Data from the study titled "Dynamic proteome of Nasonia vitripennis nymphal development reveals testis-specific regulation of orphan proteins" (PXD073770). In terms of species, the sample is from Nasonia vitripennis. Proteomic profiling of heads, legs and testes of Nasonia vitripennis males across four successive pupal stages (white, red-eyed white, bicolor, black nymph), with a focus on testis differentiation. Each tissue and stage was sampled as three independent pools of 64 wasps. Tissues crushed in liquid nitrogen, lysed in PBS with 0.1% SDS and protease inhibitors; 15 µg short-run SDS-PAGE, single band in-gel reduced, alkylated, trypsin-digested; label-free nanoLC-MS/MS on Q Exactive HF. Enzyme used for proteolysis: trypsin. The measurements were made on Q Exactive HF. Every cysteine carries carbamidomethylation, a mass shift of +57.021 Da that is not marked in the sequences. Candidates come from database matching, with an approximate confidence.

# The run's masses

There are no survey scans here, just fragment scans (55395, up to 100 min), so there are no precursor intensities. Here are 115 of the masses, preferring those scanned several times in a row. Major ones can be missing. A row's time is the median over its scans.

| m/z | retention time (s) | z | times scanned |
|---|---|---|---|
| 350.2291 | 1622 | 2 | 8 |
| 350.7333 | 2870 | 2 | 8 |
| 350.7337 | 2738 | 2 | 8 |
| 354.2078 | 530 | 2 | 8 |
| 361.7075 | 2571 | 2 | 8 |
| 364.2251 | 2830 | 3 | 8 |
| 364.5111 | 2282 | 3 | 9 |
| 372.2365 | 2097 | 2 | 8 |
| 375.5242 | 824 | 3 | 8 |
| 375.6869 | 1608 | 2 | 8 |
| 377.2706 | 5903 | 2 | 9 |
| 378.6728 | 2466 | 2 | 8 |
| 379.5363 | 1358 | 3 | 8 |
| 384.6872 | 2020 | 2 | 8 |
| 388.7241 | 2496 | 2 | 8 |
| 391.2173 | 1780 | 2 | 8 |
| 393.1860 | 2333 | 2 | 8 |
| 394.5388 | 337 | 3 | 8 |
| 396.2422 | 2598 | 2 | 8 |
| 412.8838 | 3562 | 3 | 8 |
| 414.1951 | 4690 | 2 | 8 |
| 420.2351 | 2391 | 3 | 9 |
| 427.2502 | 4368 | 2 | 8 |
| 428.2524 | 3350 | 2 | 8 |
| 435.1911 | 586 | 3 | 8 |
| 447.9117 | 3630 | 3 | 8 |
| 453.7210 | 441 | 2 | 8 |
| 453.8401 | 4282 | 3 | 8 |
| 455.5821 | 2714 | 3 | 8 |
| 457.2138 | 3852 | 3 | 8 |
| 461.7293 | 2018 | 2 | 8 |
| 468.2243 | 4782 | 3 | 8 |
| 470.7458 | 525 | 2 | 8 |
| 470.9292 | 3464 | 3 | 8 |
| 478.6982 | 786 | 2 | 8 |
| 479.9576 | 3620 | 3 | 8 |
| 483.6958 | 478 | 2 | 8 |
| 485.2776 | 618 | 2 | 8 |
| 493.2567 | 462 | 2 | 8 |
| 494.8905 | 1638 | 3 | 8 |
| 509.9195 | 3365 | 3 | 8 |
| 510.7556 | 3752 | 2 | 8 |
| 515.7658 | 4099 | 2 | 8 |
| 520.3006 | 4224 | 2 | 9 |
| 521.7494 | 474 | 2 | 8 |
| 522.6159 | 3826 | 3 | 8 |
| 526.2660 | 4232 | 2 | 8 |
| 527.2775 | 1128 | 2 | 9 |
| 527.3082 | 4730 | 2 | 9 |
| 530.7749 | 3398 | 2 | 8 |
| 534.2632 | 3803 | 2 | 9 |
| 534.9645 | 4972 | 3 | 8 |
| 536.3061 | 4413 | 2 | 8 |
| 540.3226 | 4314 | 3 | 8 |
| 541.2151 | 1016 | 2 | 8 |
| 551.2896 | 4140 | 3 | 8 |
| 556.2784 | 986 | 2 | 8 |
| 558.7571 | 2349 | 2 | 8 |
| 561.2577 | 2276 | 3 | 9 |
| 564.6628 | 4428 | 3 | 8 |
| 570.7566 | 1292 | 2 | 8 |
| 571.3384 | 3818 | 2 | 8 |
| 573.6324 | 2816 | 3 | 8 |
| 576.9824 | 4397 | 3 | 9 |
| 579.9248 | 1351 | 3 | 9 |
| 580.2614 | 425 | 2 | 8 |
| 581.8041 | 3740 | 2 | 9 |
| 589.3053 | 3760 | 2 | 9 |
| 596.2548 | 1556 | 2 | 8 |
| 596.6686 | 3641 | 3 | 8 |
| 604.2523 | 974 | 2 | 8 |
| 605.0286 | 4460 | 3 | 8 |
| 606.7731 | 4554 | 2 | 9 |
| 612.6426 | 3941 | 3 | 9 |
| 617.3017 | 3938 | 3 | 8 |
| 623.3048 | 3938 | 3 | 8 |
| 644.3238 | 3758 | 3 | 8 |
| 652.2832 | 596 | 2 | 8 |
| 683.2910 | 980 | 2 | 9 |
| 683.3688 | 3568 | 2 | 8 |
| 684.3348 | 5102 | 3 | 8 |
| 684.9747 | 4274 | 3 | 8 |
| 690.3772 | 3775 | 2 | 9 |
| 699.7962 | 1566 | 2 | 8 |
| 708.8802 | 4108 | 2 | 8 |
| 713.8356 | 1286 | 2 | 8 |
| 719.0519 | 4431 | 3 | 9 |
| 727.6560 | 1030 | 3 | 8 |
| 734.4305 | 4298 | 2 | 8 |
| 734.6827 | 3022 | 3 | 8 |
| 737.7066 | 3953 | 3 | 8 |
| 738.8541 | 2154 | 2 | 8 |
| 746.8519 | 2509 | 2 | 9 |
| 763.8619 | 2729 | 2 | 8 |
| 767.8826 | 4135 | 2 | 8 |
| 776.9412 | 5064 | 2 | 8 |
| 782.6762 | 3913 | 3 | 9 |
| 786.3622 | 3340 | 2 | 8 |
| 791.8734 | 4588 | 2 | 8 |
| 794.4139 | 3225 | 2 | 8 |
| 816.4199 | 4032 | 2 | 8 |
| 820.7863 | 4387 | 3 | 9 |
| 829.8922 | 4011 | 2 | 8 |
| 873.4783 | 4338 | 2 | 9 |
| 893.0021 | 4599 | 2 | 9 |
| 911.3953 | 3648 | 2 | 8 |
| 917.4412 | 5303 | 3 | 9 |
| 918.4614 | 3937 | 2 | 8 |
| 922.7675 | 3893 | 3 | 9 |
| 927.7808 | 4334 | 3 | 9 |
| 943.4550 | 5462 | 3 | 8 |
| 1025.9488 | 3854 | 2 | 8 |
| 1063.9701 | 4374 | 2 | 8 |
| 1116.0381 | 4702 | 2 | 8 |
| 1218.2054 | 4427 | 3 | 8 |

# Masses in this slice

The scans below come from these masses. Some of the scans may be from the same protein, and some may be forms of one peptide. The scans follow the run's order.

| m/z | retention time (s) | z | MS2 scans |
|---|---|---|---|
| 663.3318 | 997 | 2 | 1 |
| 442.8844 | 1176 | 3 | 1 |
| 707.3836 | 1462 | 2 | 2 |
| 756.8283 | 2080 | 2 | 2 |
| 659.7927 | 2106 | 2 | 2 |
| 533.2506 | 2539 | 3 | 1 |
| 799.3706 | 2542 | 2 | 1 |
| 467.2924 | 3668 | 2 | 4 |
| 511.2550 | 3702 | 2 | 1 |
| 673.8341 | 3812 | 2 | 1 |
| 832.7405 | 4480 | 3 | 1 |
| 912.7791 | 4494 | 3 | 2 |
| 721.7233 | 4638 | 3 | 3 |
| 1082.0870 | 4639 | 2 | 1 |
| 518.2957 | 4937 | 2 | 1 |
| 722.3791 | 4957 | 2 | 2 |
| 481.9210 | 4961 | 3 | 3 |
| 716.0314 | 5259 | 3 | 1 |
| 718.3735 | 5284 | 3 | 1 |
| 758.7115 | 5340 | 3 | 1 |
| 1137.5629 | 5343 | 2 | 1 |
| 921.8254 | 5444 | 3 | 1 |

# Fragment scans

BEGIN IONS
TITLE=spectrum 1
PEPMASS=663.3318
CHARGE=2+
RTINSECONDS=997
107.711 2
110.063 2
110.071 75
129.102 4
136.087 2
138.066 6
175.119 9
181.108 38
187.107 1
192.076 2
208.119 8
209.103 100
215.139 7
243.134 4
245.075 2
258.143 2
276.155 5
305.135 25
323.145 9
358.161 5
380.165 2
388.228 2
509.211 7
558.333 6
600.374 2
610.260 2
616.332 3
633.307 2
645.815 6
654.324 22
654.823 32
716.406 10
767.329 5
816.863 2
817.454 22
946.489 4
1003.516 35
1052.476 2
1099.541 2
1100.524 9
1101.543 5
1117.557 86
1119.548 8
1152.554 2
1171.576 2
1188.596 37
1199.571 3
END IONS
Peak assignments:
175.12,y1+
388.23,y3+
558.33,y5+
716.41,y7+
817.45,y8+
946.49,y9+
1003.52,y10+
1117.56,y11+
1188.60,y12+
209.10,b2+
323.15,b3+
380.17,b4+
509.21,b5+
610.26,b6+
1052.48,b11+
1099.54,y11-H2O+
1100.52,y11-NH3+
1171.58,y12-NH3+
305.14,b3-H2O+
181.11,a2+
654.32,parent-H2O++
654.82,parent-NH3++
110.07,immonium H
Call: HANGETGTGINVR
Confidence in the match: firm

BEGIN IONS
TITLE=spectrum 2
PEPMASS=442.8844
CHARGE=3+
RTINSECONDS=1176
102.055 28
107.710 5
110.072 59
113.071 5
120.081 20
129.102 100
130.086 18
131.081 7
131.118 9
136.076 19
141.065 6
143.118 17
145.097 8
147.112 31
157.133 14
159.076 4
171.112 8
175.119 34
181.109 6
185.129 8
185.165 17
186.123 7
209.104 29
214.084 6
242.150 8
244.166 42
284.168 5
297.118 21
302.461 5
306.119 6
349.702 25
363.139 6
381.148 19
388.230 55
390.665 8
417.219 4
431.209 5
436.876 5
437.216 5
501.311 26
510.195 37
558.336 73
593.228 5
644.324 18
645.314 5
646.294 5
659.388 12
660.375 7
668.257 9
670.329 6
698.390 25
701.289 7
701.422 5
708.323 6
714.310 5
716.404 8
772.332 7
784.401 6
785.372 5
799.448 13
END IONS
Compared with scan 1, this peptide measures about 0.98 Da heavier. Recurring here: that scan's b2+, y1+, y3+, y5+ and y7+. Shifted by that mass: scan 1's b4+ to 381.15, b5+ to 510.20.
Peak assignments:
175.12,y1+
388.23,y3+
501.31,y4+
558.34,y5+
659.39,y6+
716.40,y7+
209.10,b2+
381.15,b4+
510.20,b5+
306.12,b6++
668.26,b7+
698.39,y7-H2O+
349.70,y7-H2O++
799.45,y8-H2O+
363.14,b4-H2O+
593.23,b6-H2O+
297.12,b6-H2O++
181.11,a2+
436.88,parent-H2O+++
437.22,parent-NH3+++
131.08,int TG-CO
141.07,int TG-H2O
143.12,int GI-CO
159.08,int TG
171.11,int GI
102.06,immonium E
110.07,immonium H
Call: HAN(deam)GETGTGINVR
Confidence in the match: firm

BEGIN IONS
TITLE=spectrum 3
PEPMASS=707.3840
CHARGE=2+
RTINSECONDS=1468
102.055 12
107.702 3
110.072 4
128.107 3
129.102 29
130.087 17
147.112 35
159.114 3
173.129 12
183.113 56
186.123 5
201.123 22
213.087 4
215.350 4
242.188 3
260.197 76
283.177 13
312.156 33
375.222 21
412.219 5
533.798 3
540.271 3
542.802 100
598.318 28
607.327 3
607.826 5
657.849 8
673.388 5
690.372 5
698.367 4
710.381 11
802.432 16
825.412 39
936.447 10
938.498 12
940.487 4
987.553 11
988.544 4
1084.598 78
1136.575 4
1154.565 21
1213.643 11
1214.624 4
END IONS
Peak assignments:
147.11,y1+
260.20,y2+
375.22,y3+
673.39,y6+
802.43,y7+
987.55,y9+
1084.60,y10+
542.80,y10++
1213.64,y11+
607.33,y11++
657.85,y12++
201.12,b2+
1154.57,b11+
129.10,y1-H2O+
130.09,y1-NH3+
242.19,y2-H2O+
533.80,y10-H2O++
598.32,y11-H2O++
183.11,b2-H2O+
312.16,b3-H2O+
173.13,a2+
186.12,int GK
283.18,int PGK
412.22,int EPGK
102.06,immonium E
Call: VTEPGKEQAVDLK
Confidence in the match: firm

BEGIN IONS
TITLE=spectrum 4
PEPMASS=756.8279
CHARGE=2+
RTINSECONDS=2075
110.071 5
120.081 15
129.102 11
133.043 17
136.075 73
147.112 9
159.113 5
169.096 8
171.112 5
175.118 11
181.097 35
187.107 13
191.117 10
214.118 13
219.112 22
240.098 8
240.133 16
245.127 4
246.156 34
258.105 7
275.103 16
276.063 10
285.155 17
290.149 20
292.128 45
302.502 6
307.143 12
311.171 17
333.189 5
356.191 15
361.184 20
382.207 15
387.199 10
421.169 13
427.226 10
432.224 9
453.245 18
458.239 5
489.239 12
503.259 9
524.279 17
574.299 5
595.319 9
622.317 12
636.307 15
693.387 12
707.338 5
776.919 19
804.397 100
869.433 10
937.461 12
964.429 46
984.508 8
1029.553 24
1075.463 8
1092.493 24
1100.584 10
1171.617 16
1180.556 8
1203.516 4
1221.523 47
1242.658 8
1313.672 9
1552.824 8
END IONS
Peak assignments:
175.12,y1+
246.16,y2+
361.18,y3+
489.24,y4+
636.31,y5+
707.34,y6+
804.40,y7+
964.43,y8+
1092.49,y9+
1221.52,y10+
292.13,b2+
421.17,b3+
1075.46,y9-NH3+
1203.52,y10-H2O+
275.10,b2-NH3+
169.10,int PA
120.08,immonium F
133.04,immonium C(cam)
136.08,immonium Y
Call: YQEQCPAFQDAR
Confidence in the match: firm
Another precursor seems to contribute: FAAAAAAAAPAAAAAAPAAEKKEEK [z=3] - y1+ 147.11, b2+ 219.11, b3+ 290.15, b5+ 432.22, b6+ 503.26, b7+ 574.30, y9+ 1029.55, y10+ 1100.58, y12+ 1242.66, y16+ 1552.82

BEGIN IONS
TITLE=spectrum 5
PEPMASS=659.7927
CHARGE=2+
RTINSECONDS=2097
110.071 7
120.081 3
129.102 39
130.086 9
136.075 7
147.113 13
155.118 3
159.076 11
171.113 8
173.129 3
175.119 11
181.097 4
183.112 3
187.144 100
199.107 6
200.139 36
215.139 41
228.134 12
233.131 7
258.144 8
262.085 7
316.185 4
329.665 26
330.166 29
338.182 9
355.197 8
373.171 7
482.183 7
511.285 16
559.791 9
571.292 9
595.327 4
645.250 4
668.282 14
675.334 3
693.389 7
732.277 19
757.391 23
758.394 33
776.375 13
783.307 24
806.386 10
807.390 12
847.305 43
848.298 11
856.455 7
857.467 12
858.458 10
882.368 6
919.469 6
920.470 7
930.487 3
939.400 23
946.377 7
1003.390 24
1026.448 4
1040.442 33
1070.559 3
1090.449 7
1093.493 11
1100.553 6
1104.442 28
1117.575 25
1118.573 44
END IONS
Peak assignments:
175.12,y1+
482.18,y3+
645.25,y4+
732.28,y5+
847.31,y6+
946.38,y7+
1003.39,y8+
1104.44,y9+
215.14,b2+
316.19,b3+
668.28,y5-CH4SO+
783.31,y6-CH4SO+
939.40,y8-CH4SO+
1040.44,y9-CH4SO+
355.20,b4-H2O+
187.14,a2+
258.14,int TGV
373.17,int TGVD
136.08,immonium Y
Call: TLTGVDSYCM(ox)R
Confidence in the match: firm
Another precursor seems to contribute: KGEPVM(ox)VVPTISDEEAKK [z=3] - y1+ 147.11, b5+ 511.29, b7+ 757.39, y7+ 806.39, b8+ 856.46, y8+ 919.47, y10+ 1117.58

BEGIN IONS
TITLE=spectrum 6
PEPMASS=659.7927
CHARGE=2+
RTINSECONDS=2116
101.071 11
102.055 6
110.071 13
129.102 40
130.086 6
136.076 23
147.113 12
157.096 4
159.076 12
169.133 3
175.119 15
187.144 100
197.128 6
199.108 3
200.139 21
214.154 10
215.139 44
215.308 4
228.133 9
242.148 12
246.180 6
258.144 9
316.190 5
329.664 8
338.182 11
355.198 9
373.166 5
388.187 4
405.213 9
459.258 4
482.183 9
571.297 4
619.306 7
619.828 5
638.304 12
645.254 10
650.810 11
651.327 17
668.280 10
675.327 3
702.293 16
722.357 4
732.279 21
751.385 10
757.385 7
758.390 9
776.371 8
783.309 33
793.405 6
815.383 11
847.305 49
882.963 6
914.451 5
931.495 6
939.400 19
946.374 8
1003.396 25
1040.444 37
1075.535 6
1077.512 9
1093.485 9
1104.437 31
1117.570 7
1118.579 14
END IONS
Same precursor as scan 5 and at about the same time. Shared peaks include that scan's y1+, y3+, y4+, y5+, y6+, y7+, y8+ and y9+.
Peak assignments:
175.12,y1+
482.18,y3+
645.25,y4+
732.28,y5+
847.31,y6+
946.37,y7+
1003.40,y8+
1104.44,y9+
215.14,b2+
316.19,b3+
668.28,y5-CH4SO+
783.31,y6-CH4SO+
939.40,y8-CH4SO+
1040.44,y9-CH4SO+
197.13,b2-H2O+
355.20,b4-H2O+
187.14,a2+
129.10,int GV-CO
157.10,int GV
159.08,int TG
258.14,int TGV
136.08,immonium Y
Call: TLTGVDSYCM(ox)R
Confidence in the match: firm
Another precursor seems to contribute: QLYVLGHDAM(ox)R [z=2] - b2+ 242.15, b3+ 405.21, y6+ 702.29, y7+ 815.38, y8+ 914.45, y9+ 1077.51

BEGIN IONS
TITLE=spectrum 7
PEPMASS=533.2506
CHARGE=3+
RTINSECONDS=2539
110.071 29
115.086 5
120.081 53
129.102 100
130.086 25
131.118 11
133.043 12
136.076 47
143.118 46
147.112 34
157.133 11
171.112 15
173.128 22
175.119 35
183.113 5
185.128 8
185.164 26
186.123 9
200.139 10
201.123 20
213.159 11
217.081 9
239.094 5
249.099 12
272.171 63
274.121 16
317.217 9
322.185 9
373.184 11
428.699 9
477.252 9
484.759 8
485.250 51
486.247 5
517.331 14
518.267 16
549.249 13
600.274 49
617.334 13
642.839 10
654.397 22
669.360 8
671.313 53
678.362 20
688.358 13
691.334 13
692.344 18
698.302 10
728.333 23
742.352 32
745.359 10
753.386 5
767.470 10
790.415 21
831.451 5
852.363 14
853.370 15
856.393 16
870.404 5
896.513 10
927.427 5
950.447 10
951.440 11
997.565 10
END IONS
Peak assignments:
175.12,y1+
322.19,y2+
485.25,y3+
600.27,y4+
671.31,y5+
742.35,y6+
870.40,y7+
171.11,b2+
728.33,b6+
856.39,b7+
428.70,b7++
927.43,b8+
143.12,a2+
110.07,immonium H
120.08,immonium F
136.08,immonium Y
Call: AVQHYEQAADYFR
Confidence in the match: firm

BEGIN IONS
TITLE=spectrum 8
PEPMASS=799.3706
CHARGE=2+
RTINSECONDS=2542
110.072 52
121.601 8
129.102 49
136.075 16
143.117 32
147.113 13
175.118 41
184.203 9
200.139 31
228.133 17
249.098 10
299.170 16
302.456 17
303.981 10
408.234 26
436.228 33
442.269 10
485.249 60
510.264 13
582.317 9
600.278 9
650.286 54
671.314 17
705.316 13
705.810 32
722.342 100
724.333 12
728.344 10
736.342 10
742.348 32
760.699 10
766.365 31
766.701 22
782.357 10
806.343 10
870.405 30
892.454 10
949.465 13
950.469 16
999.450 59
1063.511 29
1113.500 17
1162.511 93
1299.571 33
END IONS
The same neutral mass as scan 7, in a different charge state and at about the same time. Recurring here: scan 7's y1+, y3+, y4+, y5+, y6+ and y7+.
Peak assignments:
175.12,y1+
485.25,y3+
600.28,y4+
671.31,y5+
742.35,y6+
870.41,y7+
999.45,y8+
1162.51,y9+
1299.57,y10+
650.29,y10++
299.17,b3+
436.23,b4+
1113.50,b10+
724.33,y6-H2O+
705.32,y11-H2O++
705.81,y11-NH3++
143.12,a2+
408.23,a4+
200.14,int VQ-CO
228.13,int VQ
110.07,immonium H
136.08,immonium Y
Call: AVQHYEQAADYFR
Confidence in the match: firm

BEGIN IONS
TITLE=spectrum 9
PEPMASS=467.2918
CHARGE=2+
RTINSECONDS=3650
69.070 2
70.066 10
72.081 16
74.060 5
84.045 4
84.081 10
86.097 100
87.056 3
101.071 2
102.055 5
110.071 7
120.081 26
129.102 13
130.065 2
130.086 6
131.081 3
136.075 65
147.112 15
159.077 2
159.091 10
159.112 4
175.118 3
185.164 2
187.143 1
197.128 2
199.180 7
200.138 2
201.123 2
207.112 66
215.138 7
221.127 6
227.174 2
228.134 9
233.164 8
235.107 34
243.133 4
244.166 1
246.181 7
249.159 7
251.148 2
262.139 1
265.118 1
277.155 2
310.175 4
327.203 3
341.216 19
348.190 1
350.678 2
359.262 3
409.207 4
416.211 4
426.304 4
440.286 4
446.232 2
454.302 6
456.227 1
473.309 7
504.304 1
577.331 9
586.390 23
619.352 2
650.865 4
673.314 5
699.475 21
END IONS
Peak assignments:
147.11,y1+
246.18,y2+
359.26,y3+
473.31,y4+
586.39,y5+
699.48,y6+
235.11,b2+
348.19,b3+
129.10,y1-H2O+
130.09,y1-NH3+
207.11,a2+
199.18,int IL-CO
200.14,int LN-CO
227.17,int IL
228.13,int LN
249.16,int YI-CO
277.16,int YI
327.20,int NIV
341.22,int ILN
440.29,int LNIV
454.30,int ILNI
72.08,immonium V
84.08,immonium K-NH3
86.10,immonium L/I
87.06,immonium N
136.08,immonium Y
Call: AYILNIVK
Confidence in the match: firm

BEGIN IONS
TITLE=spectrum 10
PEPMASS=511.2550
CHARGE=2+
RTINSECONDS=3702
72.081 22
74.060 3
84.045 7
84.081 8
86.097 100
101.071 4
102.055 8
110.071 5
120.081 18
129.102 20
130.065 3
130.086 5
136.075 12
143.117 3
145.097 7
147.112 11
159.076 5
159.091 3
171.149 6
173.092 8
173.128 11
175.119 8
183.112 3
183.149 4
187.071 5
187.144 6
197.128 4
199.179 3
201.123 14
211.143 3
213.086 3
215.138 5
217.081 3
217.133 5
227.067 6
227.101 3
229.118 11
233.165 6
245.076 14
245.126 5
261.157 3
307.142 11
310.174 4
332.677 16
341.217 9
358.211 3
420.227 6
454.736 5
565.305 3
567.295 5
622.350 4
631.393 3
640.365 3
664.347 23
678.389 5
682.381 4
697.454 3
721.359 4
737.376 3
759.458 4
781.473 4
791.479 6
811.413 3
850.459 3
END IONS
Peak assignments:
147.11,y1+
307.14,y2+
420.23,y3+
567.30,y4+
664.35,y5+
332.68,y5++
245.08,b2+
129.10,y1-H2O+
130.09,y1-NH3+
227.07,b2-H2O+
102.06,a1+
217.08,a2+
183.15,int IP-CO
201.12,int DI-CO
211.14,int IP
217.13,int PF-CO
229.12,int DI
233.17,int FI-CO
245.13,int PF
261.16,int FI
358.21,int IPF
84.05,immonium E-H2O
84.08,immonium K-NH3
86.10,immonium L/I
120.08,immonium F
Call: EDIPFICK
Confidence in the match: firm

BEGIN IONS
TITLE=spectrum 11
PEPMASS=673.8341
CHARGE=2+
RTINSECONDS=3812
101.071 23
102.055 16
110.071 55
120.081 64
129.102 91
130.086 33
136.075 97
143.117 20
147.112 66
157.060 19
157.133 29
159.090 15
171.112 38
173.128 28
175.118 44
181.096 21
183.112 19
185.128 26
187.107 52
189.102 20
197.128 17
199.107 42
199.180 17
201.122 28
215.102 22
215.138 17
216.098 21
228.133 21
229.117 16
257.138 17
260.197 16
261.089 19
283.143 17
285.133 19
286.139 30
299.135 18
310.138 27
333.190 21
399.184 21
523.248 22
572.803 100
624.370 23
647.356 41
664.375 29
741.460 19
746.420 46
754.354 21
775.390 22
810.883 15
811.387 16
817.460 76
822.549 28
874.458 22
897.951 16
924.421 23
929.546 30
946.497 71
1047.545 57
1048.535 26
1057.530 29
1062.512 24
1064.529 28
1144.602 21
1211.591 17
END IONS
Peak assignments:
147.11,y1+
260.20,y2+
647.36,y5+
746.42,y6+
817.46,y7+
946.50,y8+
1047.55,y9+
1144.60,y10+
572.80,y10++
129.10,y1-H2O+
130.09,y1-NH3+
399.18,int PTEA
102.06,immonium E
Call: SDPTEAVNCLLK
Confidence in the match: firm

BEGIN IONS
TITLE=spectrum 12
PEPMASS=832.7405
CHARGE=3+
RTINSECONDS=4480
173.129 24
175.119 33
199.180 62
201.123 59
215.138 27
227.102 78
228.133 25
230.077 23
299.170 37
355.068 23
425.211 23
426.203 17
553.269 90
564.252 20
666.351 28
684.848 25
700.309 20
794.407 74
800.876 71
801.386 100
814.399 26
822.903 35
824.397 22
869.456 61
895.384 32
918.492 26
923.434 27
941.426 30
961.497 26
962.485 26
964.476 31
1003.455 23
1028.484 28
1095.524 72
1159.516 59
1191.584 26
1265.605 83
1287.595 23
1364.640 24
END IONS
Peak assignments:
175.12,y1+
425.21,y3+
553.27,y5+
666.35,y6+
794.41,y7+
1028.48,y9+
1159.52,y10+
1287.60,y11+
869.46,b10+
1095.52,b12+
923.43,y8-H2O+
964.48,y9-CH4SO+
1191.58,b13-NH3+
299.17,int NAI
Call: QNAILSGGGAPEIQMSM(ox)QLGAYSR via the M+1 peak
Confidence in the match: good

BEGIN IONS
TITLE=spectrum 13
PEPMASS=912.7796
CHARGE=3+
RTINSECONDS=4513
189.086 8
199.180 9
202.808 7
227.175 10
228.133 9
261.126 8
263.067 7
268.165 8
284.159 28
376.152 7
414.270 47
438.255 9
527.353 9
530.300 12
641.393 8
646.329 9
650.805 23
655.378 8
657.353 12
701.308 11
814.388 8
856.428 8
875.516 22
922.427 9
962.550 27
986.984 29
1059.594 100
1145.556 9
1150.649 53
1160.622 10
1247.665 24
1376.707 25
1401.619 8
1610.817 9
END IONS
Peak assignments:
414.27,y4+
527.35,y5+
641.39,y6+
875.52,y8+
438.26,y8++
962.55,y9+
1059.59,y10+
530.30,y10++
1160.62,y11+
1247.67,y12+
1376.71,y13+
1610.82,y15+
856.43,y16++
986.98,y18++
189.09,b2+
284.16,b3-H2O+
228.13,int NL
261.13,int LM(ox)
263.07,int M(ox)D
268.17,int PAV
376.15,int LM(ox)D
646.33,int PSPHNL
Call: STLM(ox)DSLFNTSFESTPSPHNLPAVK
Confidence in the match: firm

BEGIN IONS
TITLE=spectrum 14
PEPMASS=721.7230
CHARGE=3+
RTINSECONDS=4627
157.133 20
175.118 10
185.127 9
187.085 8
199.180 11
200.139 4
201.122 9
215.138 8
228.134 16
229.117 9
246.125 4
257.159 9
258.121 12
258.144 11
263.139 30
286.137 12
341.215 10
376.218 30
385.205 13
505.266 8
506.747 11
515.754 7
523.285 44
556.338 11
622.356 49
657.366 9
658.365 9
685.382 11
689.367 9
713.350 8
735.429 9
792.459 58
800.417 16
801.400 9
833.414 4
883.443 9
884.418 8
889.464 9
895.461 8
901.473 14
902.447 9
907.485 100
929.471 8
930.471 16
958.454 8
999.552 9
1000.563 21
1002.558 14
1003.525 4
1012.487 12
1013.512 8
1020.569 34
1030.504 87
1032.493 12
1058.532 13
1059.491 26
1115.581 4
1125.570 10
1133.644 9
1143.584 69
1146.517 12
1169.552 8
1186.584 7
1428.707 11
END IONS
Peak assignments:
376.22,y3+
523.29,y4+
622.36,y5+
735.43,y6+
792.46,y7+
907.49,y8+
1020.57,y9+
1133.64,y10+
556.34,b6+
685.38,b7+
800.42,b8+
901.47,b9+
1030.50,b10+
515.75,b10++
1143.58,b11+
1428.71,b14+
257.16,y2-H2O+
258.14,y2-NH3+
889.46,y8-H2O+
1002.56,y9-H2O+
895.46,y16-H2O++
883.44,b9-H2O+
1012.49,b10-H2O+
506.75,b10-H2O++
1125.57,b11-H2O+
201.12,int TV
228.13,int LGG
229.12,int VE
286.14,int IDG
385.21,int DGIV
Call: KLGGTVEDTELIDGIVFTQK
Confidence in the match: firm

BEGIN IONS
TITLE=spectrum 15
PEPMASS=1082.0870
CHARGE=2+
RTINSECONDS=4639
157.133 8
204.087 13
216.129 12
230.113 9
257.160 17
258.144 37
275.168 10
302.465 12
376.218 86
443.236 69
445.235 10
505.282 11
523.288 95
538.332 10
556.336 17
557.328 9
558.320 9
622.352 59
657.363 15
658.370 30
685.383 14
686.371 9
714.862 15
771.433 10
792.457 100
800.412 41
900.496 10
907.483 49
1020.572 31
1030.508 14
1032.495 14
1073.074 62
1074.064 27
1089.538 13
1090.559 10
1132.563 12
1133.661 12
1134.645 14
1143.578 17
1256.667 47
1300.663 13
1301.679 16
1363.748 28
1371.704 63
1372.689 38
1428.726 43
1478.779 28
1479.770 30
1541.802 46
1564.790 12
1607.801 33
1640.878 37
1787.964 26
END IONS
Same neutral mass as scan 14, at another charge and at about the same time. Recurring here: that scan's b14+, y3+, y4+, y5+, y7+, y8+, y9+ and y10+.
Peak assignments:
275.17,y2+
376.22,y3+
523.29,y4+
622.35,y5+
792.46,y7+
907.48,y8+
1020.57,y9+
1133.66,y10+
1363.75,y12+
1478.78,y13+
1607.80,y14+
556.34,b6+
685.38,b7+
800.41,b8+
1030.51,b10+
1143.58,b11+
1256.67,b12+
1371.70,b13+
1428.73,b14+
714.86,b14++
1541.80,b15+
1640.88,b16+
1787.96,b17+
257.16,y2-H2O+
258.14,y2-NH3+
505.28,y4-H2O+
558.32,y10-H2O++
538.33,b6-H2O+
1073.07,parent-H2O++
230.11,int TQ
Call: KLGGTVEDTELIDGIVFTQK
Confidence in the match: good

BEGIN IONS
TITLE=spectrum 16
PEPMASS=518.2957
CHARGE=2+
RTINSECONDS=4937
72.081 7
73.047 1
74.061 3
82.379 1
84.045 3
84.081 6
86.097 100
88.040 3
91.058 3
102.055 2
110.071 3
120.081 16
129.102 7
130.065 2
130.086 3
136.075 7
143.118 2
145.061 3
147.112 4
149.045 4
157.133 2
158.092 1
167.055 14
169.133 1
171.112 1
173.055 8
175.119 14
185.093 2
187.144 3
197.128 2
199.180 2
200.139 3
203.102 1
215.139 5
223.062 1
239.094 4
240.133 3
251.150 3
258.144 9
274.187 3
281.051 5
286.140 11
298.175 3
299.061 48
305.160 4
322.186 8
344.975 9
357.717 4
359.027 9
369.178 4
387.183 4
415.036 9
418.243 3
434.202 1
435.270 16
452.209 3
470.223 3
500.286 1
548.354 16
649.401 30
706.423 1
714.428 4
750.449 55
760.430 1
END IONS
Peak assignments:
175.12,y1+
322.19,y2+
435.27,y3+
548.35,y4+
649.40,y5+
750.45,y6+
173.06,b2+
286.14,b3+
387.18,b4+
158.09,y1-NH3+
305.16,y2-NH3+
418.24,y3-NH3+
369.18,b4-H2O+
470.22,b5-H2O+
88.04,a1+
145.06,a2+
258.14,a3+
143.12,int GL-CO
171.11,int GL
185.09,int TT-H2O
187.14,int LT-CO
197.13,int LT-H2O
203.10,int TT
215.14,int LT
74.06,immonium T
86.10,immonium L/I
120.08,immonium F
Call: DGLTTILFR
Confidence in the match: firm

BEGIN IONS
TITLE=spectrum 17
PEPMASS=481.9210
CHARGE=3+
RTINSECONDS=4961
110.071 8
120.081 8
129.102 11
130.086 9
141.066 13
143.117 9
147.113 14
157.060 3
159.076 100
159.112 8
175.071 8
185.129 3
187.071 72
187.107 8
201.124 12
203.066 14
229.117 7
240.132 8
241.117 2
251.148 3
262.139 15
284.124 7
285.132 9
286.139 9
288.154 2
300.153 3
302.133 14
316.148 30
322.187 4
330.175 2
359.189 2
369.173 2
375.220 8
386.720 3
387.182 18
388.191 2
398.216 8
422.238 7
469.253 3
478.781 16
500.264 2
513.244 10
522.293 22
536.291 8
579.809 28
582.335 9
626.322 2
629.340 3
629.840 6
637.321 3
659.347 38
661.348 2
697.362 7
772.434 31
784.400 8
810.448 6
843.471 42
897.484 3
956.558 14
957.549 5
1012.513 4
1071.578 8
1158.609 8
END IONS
Peak assignments:
147.11,y1+
262.14,y2+
375.22,y3+
522.29,y4+
659.35,y5+
330.18,y5++
772.43,y6+
386.72,y6++
843.47,y7+
422.24,y7++
956.56,y8+
478.78,y8++
1071.58,y9+
536.29,y9++
1158.61,y10+
579.81,y10++
629.34,y11++
187.07,b2+
286.14,b3+
129.10,y1-H2O+
130.09,y1-NH3+
159.08,a2+
159.11,int VS-CO
175.07,int SD-CO
185.13,int LA
187.11,int VS
201.12,int DL-CO
203.07,int SD
229.12,int DL
251.15,int IH
284.12,int VSD-H2O
285.13,int HF
300.15,int DLA
302.13,int VSD
316.15,int SDL
322.19,int AIH
398.22,int IHF
469.25,int AIHF
513.24,int HFLD
110.07,immonium H
120.08,immonium F
Call: DAVSDLAIHFLDK
Confidence in the match: firm

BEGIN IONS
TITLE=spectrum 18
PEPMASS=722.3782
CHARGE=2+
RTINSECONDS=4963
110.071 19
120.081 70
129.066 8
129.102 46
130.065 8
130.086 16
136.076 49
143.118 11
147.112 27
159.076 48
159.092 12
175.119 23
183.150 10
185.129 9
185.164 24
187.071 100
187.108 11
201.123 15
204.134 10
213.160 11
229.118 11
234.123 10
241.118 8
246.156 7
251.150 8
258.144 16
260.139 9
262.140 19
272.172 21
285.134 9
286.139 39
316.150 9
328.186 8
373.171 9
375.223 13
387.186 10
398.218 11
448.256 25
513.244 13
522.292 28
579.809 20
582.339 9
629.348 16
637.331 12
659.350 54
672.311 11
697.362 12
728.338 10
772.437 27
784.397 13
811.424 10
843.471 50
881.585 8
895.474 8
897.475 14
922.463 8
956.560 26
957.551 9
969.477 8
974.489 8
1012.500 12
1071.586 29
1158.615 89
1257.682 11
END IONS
The same neutral mass as scan 17, in a different charge state and at about the same time. Recurring here: scan 17's y5+, y6+, y7+, y8+, y9+, y10+, y10++ and y11++.
Peak assignments:
147.11,y1+
262.14,y2+
375.22,y3+
522.29,y4+
659.35,y5+
772.44,y6+
843.47,y7+
956.56,y8+
1071.59,y9+
1158.62,y10+
579.81,y10++
1257.68,y11+
629.35,y11++
187.07,b2+
286.14,b3+
373.17,b4+
922.46,b9+
129.10,y1-H2O+
130.09,y1-NH3+
159.08,a2+
258.14,a3+
185.13,int LA
187.11,int VS
201.12,int DL-CO
229.12,int DL
251.15,int IH
285.13,int HF
316.15,int SDL
387.19,int SDLA
398.22,int IHF
513.24,int HFLD
110.07,immonium H
120.08,immonium F
Call: DAVSDLAIHFLDK
Confidence in the match: firm

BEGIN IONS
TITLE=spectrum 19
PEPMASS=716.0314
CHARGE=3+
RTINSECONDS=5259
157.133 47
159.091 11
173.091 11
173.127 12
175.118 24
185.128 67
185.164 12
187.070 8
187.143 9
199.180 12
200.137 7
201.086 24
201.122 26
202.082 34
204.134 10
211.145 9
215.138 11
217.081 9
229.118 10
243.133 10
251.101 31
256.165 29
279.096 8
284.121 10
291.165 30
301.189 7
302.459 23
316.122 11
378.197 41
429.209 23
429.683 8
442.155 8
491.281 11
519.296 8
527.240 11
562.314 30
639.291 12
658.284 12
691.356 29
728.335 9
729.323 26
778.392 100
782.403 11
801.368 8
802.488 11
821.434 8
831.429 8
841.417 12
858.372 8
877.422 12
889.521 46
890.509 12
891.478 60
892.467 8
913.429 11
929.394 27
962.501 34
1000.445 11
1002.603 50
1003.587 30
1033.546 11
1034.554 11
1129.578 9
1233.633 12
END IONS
Peak assignments:
204.13,y2+
291.17,y3+
378.20,y4+
491.28,y5+
562.31,y6+
691.36,y7+
778.39,y8+
891.48,y9+
962.50,y10+
1033.55,y11+
1233.63,y13+
185.13,b2+
256.17,b3+
782.40,b9+
157.13,a2+
173.09,int TA
173.13,int LS-CO
187.07,int AD
201.09,int AE
201.12,int LS
217.08,int DT
284.12,int PAD
1034.55,y11+ isotope
Call: ALAPADTAAMAEAALSEALSSGK
Confidence in the match: firm
Another precursor seems to contribute: NSNILSAVLCLVK [z=2] - b2+ 202.08, b3+ 316.12, b4+ 429.21, y4+ 519.30, y7+ 802.49, y9+ 1002.60

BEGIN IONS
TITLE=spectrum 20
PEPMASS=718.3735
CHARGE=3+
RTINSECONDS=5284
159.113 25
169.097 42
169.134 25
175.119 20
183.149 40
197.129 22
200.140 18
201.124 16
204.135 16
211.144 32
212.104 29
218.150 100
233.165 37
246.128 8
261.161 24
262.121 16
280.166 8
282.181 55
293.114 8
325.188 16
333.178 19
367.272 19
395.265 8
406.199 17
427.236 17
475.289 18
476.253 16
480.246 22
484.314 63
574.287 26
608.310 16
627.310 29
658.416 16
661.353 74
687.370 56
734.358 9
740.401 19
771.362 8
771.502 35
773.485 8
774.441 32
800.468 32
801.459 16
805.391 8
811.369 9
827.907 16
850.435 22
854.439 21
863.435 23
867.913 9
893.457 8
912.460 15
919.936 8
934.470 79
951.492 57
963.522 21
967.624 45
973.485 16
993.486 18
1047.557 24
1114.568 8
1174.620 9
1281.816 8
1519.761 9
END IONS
Peak assignments:
204.14,y2+
159.11,y3++
475.29,y5+
661.35,y7+
774.44,y8+
934.47,y9+
1047.56,y10+
993.49,b9+
854.44,y16-NH3++
169.10,b2-H2O+
Call: SVQNGFVFNILCIGETGLGK
Confidence in the match: good

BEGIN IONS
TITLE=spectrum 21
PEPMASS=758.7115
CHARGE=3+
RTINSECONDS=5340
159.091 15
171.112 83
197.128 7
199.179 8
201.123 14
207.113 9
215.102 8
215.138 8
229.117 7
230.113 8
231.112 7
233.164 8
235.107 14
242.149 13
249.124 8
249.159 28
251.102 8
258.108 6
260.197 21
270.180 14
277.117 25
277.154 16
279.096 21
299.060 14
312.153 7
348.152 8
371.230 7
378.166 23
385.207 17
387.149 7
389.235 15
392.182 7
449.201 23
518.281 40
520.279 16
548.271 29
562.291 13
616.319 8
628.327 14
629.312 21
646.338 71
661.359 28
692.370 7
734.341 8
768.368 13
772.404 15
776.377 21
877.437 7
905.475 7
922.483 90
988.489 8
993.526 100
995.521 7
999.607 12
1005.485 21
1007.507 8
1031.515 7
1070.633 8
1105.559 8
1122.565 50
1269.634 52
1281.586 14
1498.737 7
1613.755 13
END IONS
Peak assignments:
260.20,y2+
389.24,y3+
518.28,y4+
646.34,y5+
922.48,y7+
993.53,y8+
1122.57,y9+
1269.63,y10+
1498.74,y12+
1613.76,y13+
171.11,b2+
270.18,b3+
385.21,b4+
548.27,b5+
661.36,b6+
776.38,b7+
877.44,b8+
1005.49,b9+
1281.59,b11+
371.23,y3-H2O+
628.33,y5-H2O+
629.31,y5-NH3+
520.28,a5+
201.12,int ID-CO
207.11,int AY-CO
215.10,int VD
229.12,int ID
230.11,int TQ
235.11,int AY
242.15,int LQ
249.12,int FE-CO
249.16,int YI-CO
251.10,int DY-CO
258.11,int QE
277.12,int FE
277.15,int YI
279.10,int DY
348.15,int FEA
378.17,int VDY
387.15,int QEE
392.18,int DYI
Call: AVVDYIDTQFEAYLQEELK
Confidence in the match: firm

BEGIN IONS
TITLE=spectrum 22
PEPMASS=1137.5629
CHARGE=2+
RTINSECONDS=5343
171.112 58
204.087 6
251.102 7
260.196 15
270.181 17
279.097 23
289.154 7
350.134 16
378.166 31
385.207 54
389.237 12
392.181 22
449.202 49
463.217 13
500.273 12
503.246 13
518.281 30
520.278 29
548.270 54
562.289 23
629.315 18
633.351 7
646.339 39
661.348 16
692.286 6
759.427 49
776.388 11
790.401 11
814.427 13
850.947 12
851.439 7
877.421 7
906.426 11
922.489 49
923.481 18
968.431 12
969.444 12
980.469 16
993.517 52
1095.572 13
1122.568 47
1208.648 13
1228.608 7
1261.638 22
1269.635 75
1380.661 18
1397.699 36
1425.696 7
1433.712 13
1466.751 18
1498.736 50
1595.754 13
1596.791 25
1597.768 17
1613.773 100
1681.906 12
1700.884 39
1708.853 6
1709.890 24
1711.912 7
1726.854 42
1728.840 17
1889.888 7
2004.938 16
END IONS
The same neutral mass as scan 21, at another charge and at about the same time. Recurring here: that scan's y4+, y5+, y7+, y8+, y9+, y10+, y12+ and y13+.
Peak assignments:
260.20,y2+
389.24,y3+
518.28,y4+
646.34,y5+
759.43,y6+
922.49,y7+
993.52,y8+
1122.57,y9+
1269.64,y10+
1397.70,y11+
1498.74,y12+
1613.77,y13+
1726.85,y14+
1889.89,y15+
2004.94,y16+
171.11,b2+
270.18,b3+
385.21,b4+
548.27,b5+
661.35,b6+
776.39,b7+
877.42,b8+
500.27,y4-H2O+
629.32,y5-NH3+
1380.66,y11-NH3+
1595.75,y13-H2O+
1708.85,y14-H2O+
520.28,a5+
251.10,int DY-CO
279.10,int DY
378.17,int VDY
392.18,int DYI
Call: AVVDYIDTQFEAYLQEELK
Confidence in the match: firm

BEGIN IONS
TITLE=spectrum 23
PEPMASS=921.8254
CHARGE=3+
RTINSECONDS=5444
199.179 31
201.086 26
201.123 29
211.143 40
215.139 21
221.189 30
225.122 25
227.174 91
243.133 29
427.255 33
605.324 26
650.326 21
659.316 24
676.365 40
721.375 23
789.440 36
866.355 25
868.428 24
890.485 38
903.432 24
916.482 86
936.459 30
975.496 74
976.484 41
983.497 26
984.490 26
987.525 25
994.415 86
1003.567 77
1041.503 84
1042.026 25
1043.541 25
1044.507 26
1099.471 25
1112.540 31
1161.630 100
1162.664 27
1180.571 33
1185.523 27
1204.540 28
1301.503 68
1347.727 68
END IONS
Peak assignments:
605.32,y5+
676.37,y6+
789.44,y7+
890.49,y8+
1003.57,y9+
1161.63,y11+
1347.73,y13+
866.36,b7+
994.42,b8+
1204.54,b10+
Call: M(ox)FEEDVVQPLLVSVSAITLATETVR
Confidence in the match: good

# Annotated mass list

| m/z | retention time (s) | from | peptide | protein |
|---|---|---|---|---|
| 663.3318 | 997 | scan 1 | HANGETGTGINVR | T-complex protein 1 subunit delta (A0A7M7G3I7) |
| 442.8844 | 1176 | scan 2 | HAN(deam)GETGTGINVR | T-complex protein 1 subunit delta (A0A7M7G3I7) |
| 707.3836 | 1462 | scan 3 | VTEPGKEQAVDLK | T-complex protein 1 subunit delta (A0A7M7G3I7) |
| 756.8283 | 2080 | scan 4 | YQEQCPAFQDAR | Soluble NSF attachment protein (A0A7M7QDW3) |
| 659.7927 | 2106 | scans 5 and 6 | TLTGVDSYCM(ox)R | T-complex protein 1 subunit delta (A0A7M7G3I7) |
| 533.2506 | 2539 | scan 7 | AVQHYEQAADYFR | Soluble NSF attachment protein (A0A7M7QDW3) |
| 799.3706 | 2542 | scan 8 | AVQHYEQAADYFR | Soluble NSF attachment protein (A0A7M7QDW3) |
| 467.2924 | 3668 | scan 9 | AYILNIVK | T-complex protein 1 subunit delta (A0A7M7G3I7) |
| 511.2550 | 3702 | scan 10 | EDIPFICK | T-complex protein 1 subunit delta (A0A7M7G3I7) |
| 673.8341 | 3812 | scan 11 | SDPTEAVNCLLK | Soluble NSF attachment protein (A0A7M7QDW3) |
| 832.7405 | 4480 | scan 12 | QNAILSGGGAPEIQMSM(ox)QLGAYSR via the M+1 peak | T-complex protein 1 subunit delta (A0A7M7G3I7) |
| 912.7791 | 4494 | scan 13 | STLM(ox)DSLFNTSFESTPSPHNLPAVK | Septin (A0A7M7Q455) |
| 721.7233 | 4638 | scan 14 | KLGGTVEDTELIDGIVFTQK | T-complex protein 1 subunit delta (A0A7M7G3I7) |
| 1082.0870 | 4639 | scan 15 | KLGGTVEDTELIDGIVFTQK | T-complex protein 1 subunit delta (A0A7M7G3I7) |
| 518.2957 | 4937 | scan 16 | DGLTTILFR | Cell surface glycoprotein 1 (A0A7M7Q8T2) |
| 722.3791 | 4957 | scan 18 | DAVSDLAIHFLDK | T-complex protein 1 subunit delta (A0A7M7G3I7) |
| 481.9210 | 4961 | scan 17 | DAVSDLAIHFLDK | T-complex protein 1 subunit delta (A0A7M7G3I7) |
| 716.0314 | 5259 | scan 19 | ALAPADTAAMAEAALSEALSSGK | Cell surface glycoprotein 1 (A0A7M7Q8T2) |
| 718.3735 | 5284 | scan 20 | SVQNGFVFNILCIGETGLGK | Septin (A0A7M7Q455) |
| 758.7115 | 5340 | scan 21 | AVVDYIDTQFEAYLQEELK | Septin (A0A7M7Q455) |
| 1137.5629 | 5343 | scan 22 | AVVDYIDTQFEAYLQEELK | Septin (A0A7M7Q455) |
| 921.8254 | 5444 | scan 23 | M(ox)FEEDVVQPLLVSVSAITLATETVR | T-complex protein 1 subunit delta (A0A7M7G3I7) |

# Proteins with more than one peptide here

- Scans 1, 2, 3, 5, 6, 9, 10, 12, 14, 15, 17, 18 and 23: 9 peptides of T-complex protein 1 subunit delta (100118805, A0A7M7G3I7). These scans cover residues 184-196, 203-222, 272-279, 298-310, 322-329, 408-442, 474-486 and 493-517 of its 530 residues.
- Scans 4, 7, 8 and 11: 3 peptides of Soluble NSF attachment protein (A0A7M7QDW3). These scans cover residues 92-103, 138-150 and 225-236 of its 291 residues.
- Scans 13, 20, 21 and 22: 3 peptides of Septin (A0A7M7Q455). These scans cover residues 37-81 and 118-136 of its 422 residues.
- Scans 16 and 19: 2 peptides of Cell surface glycoprotein 1 (A0A7M7Q8T2). These scans cover residues 638-646 and 1000-1022 of its 1274 residues.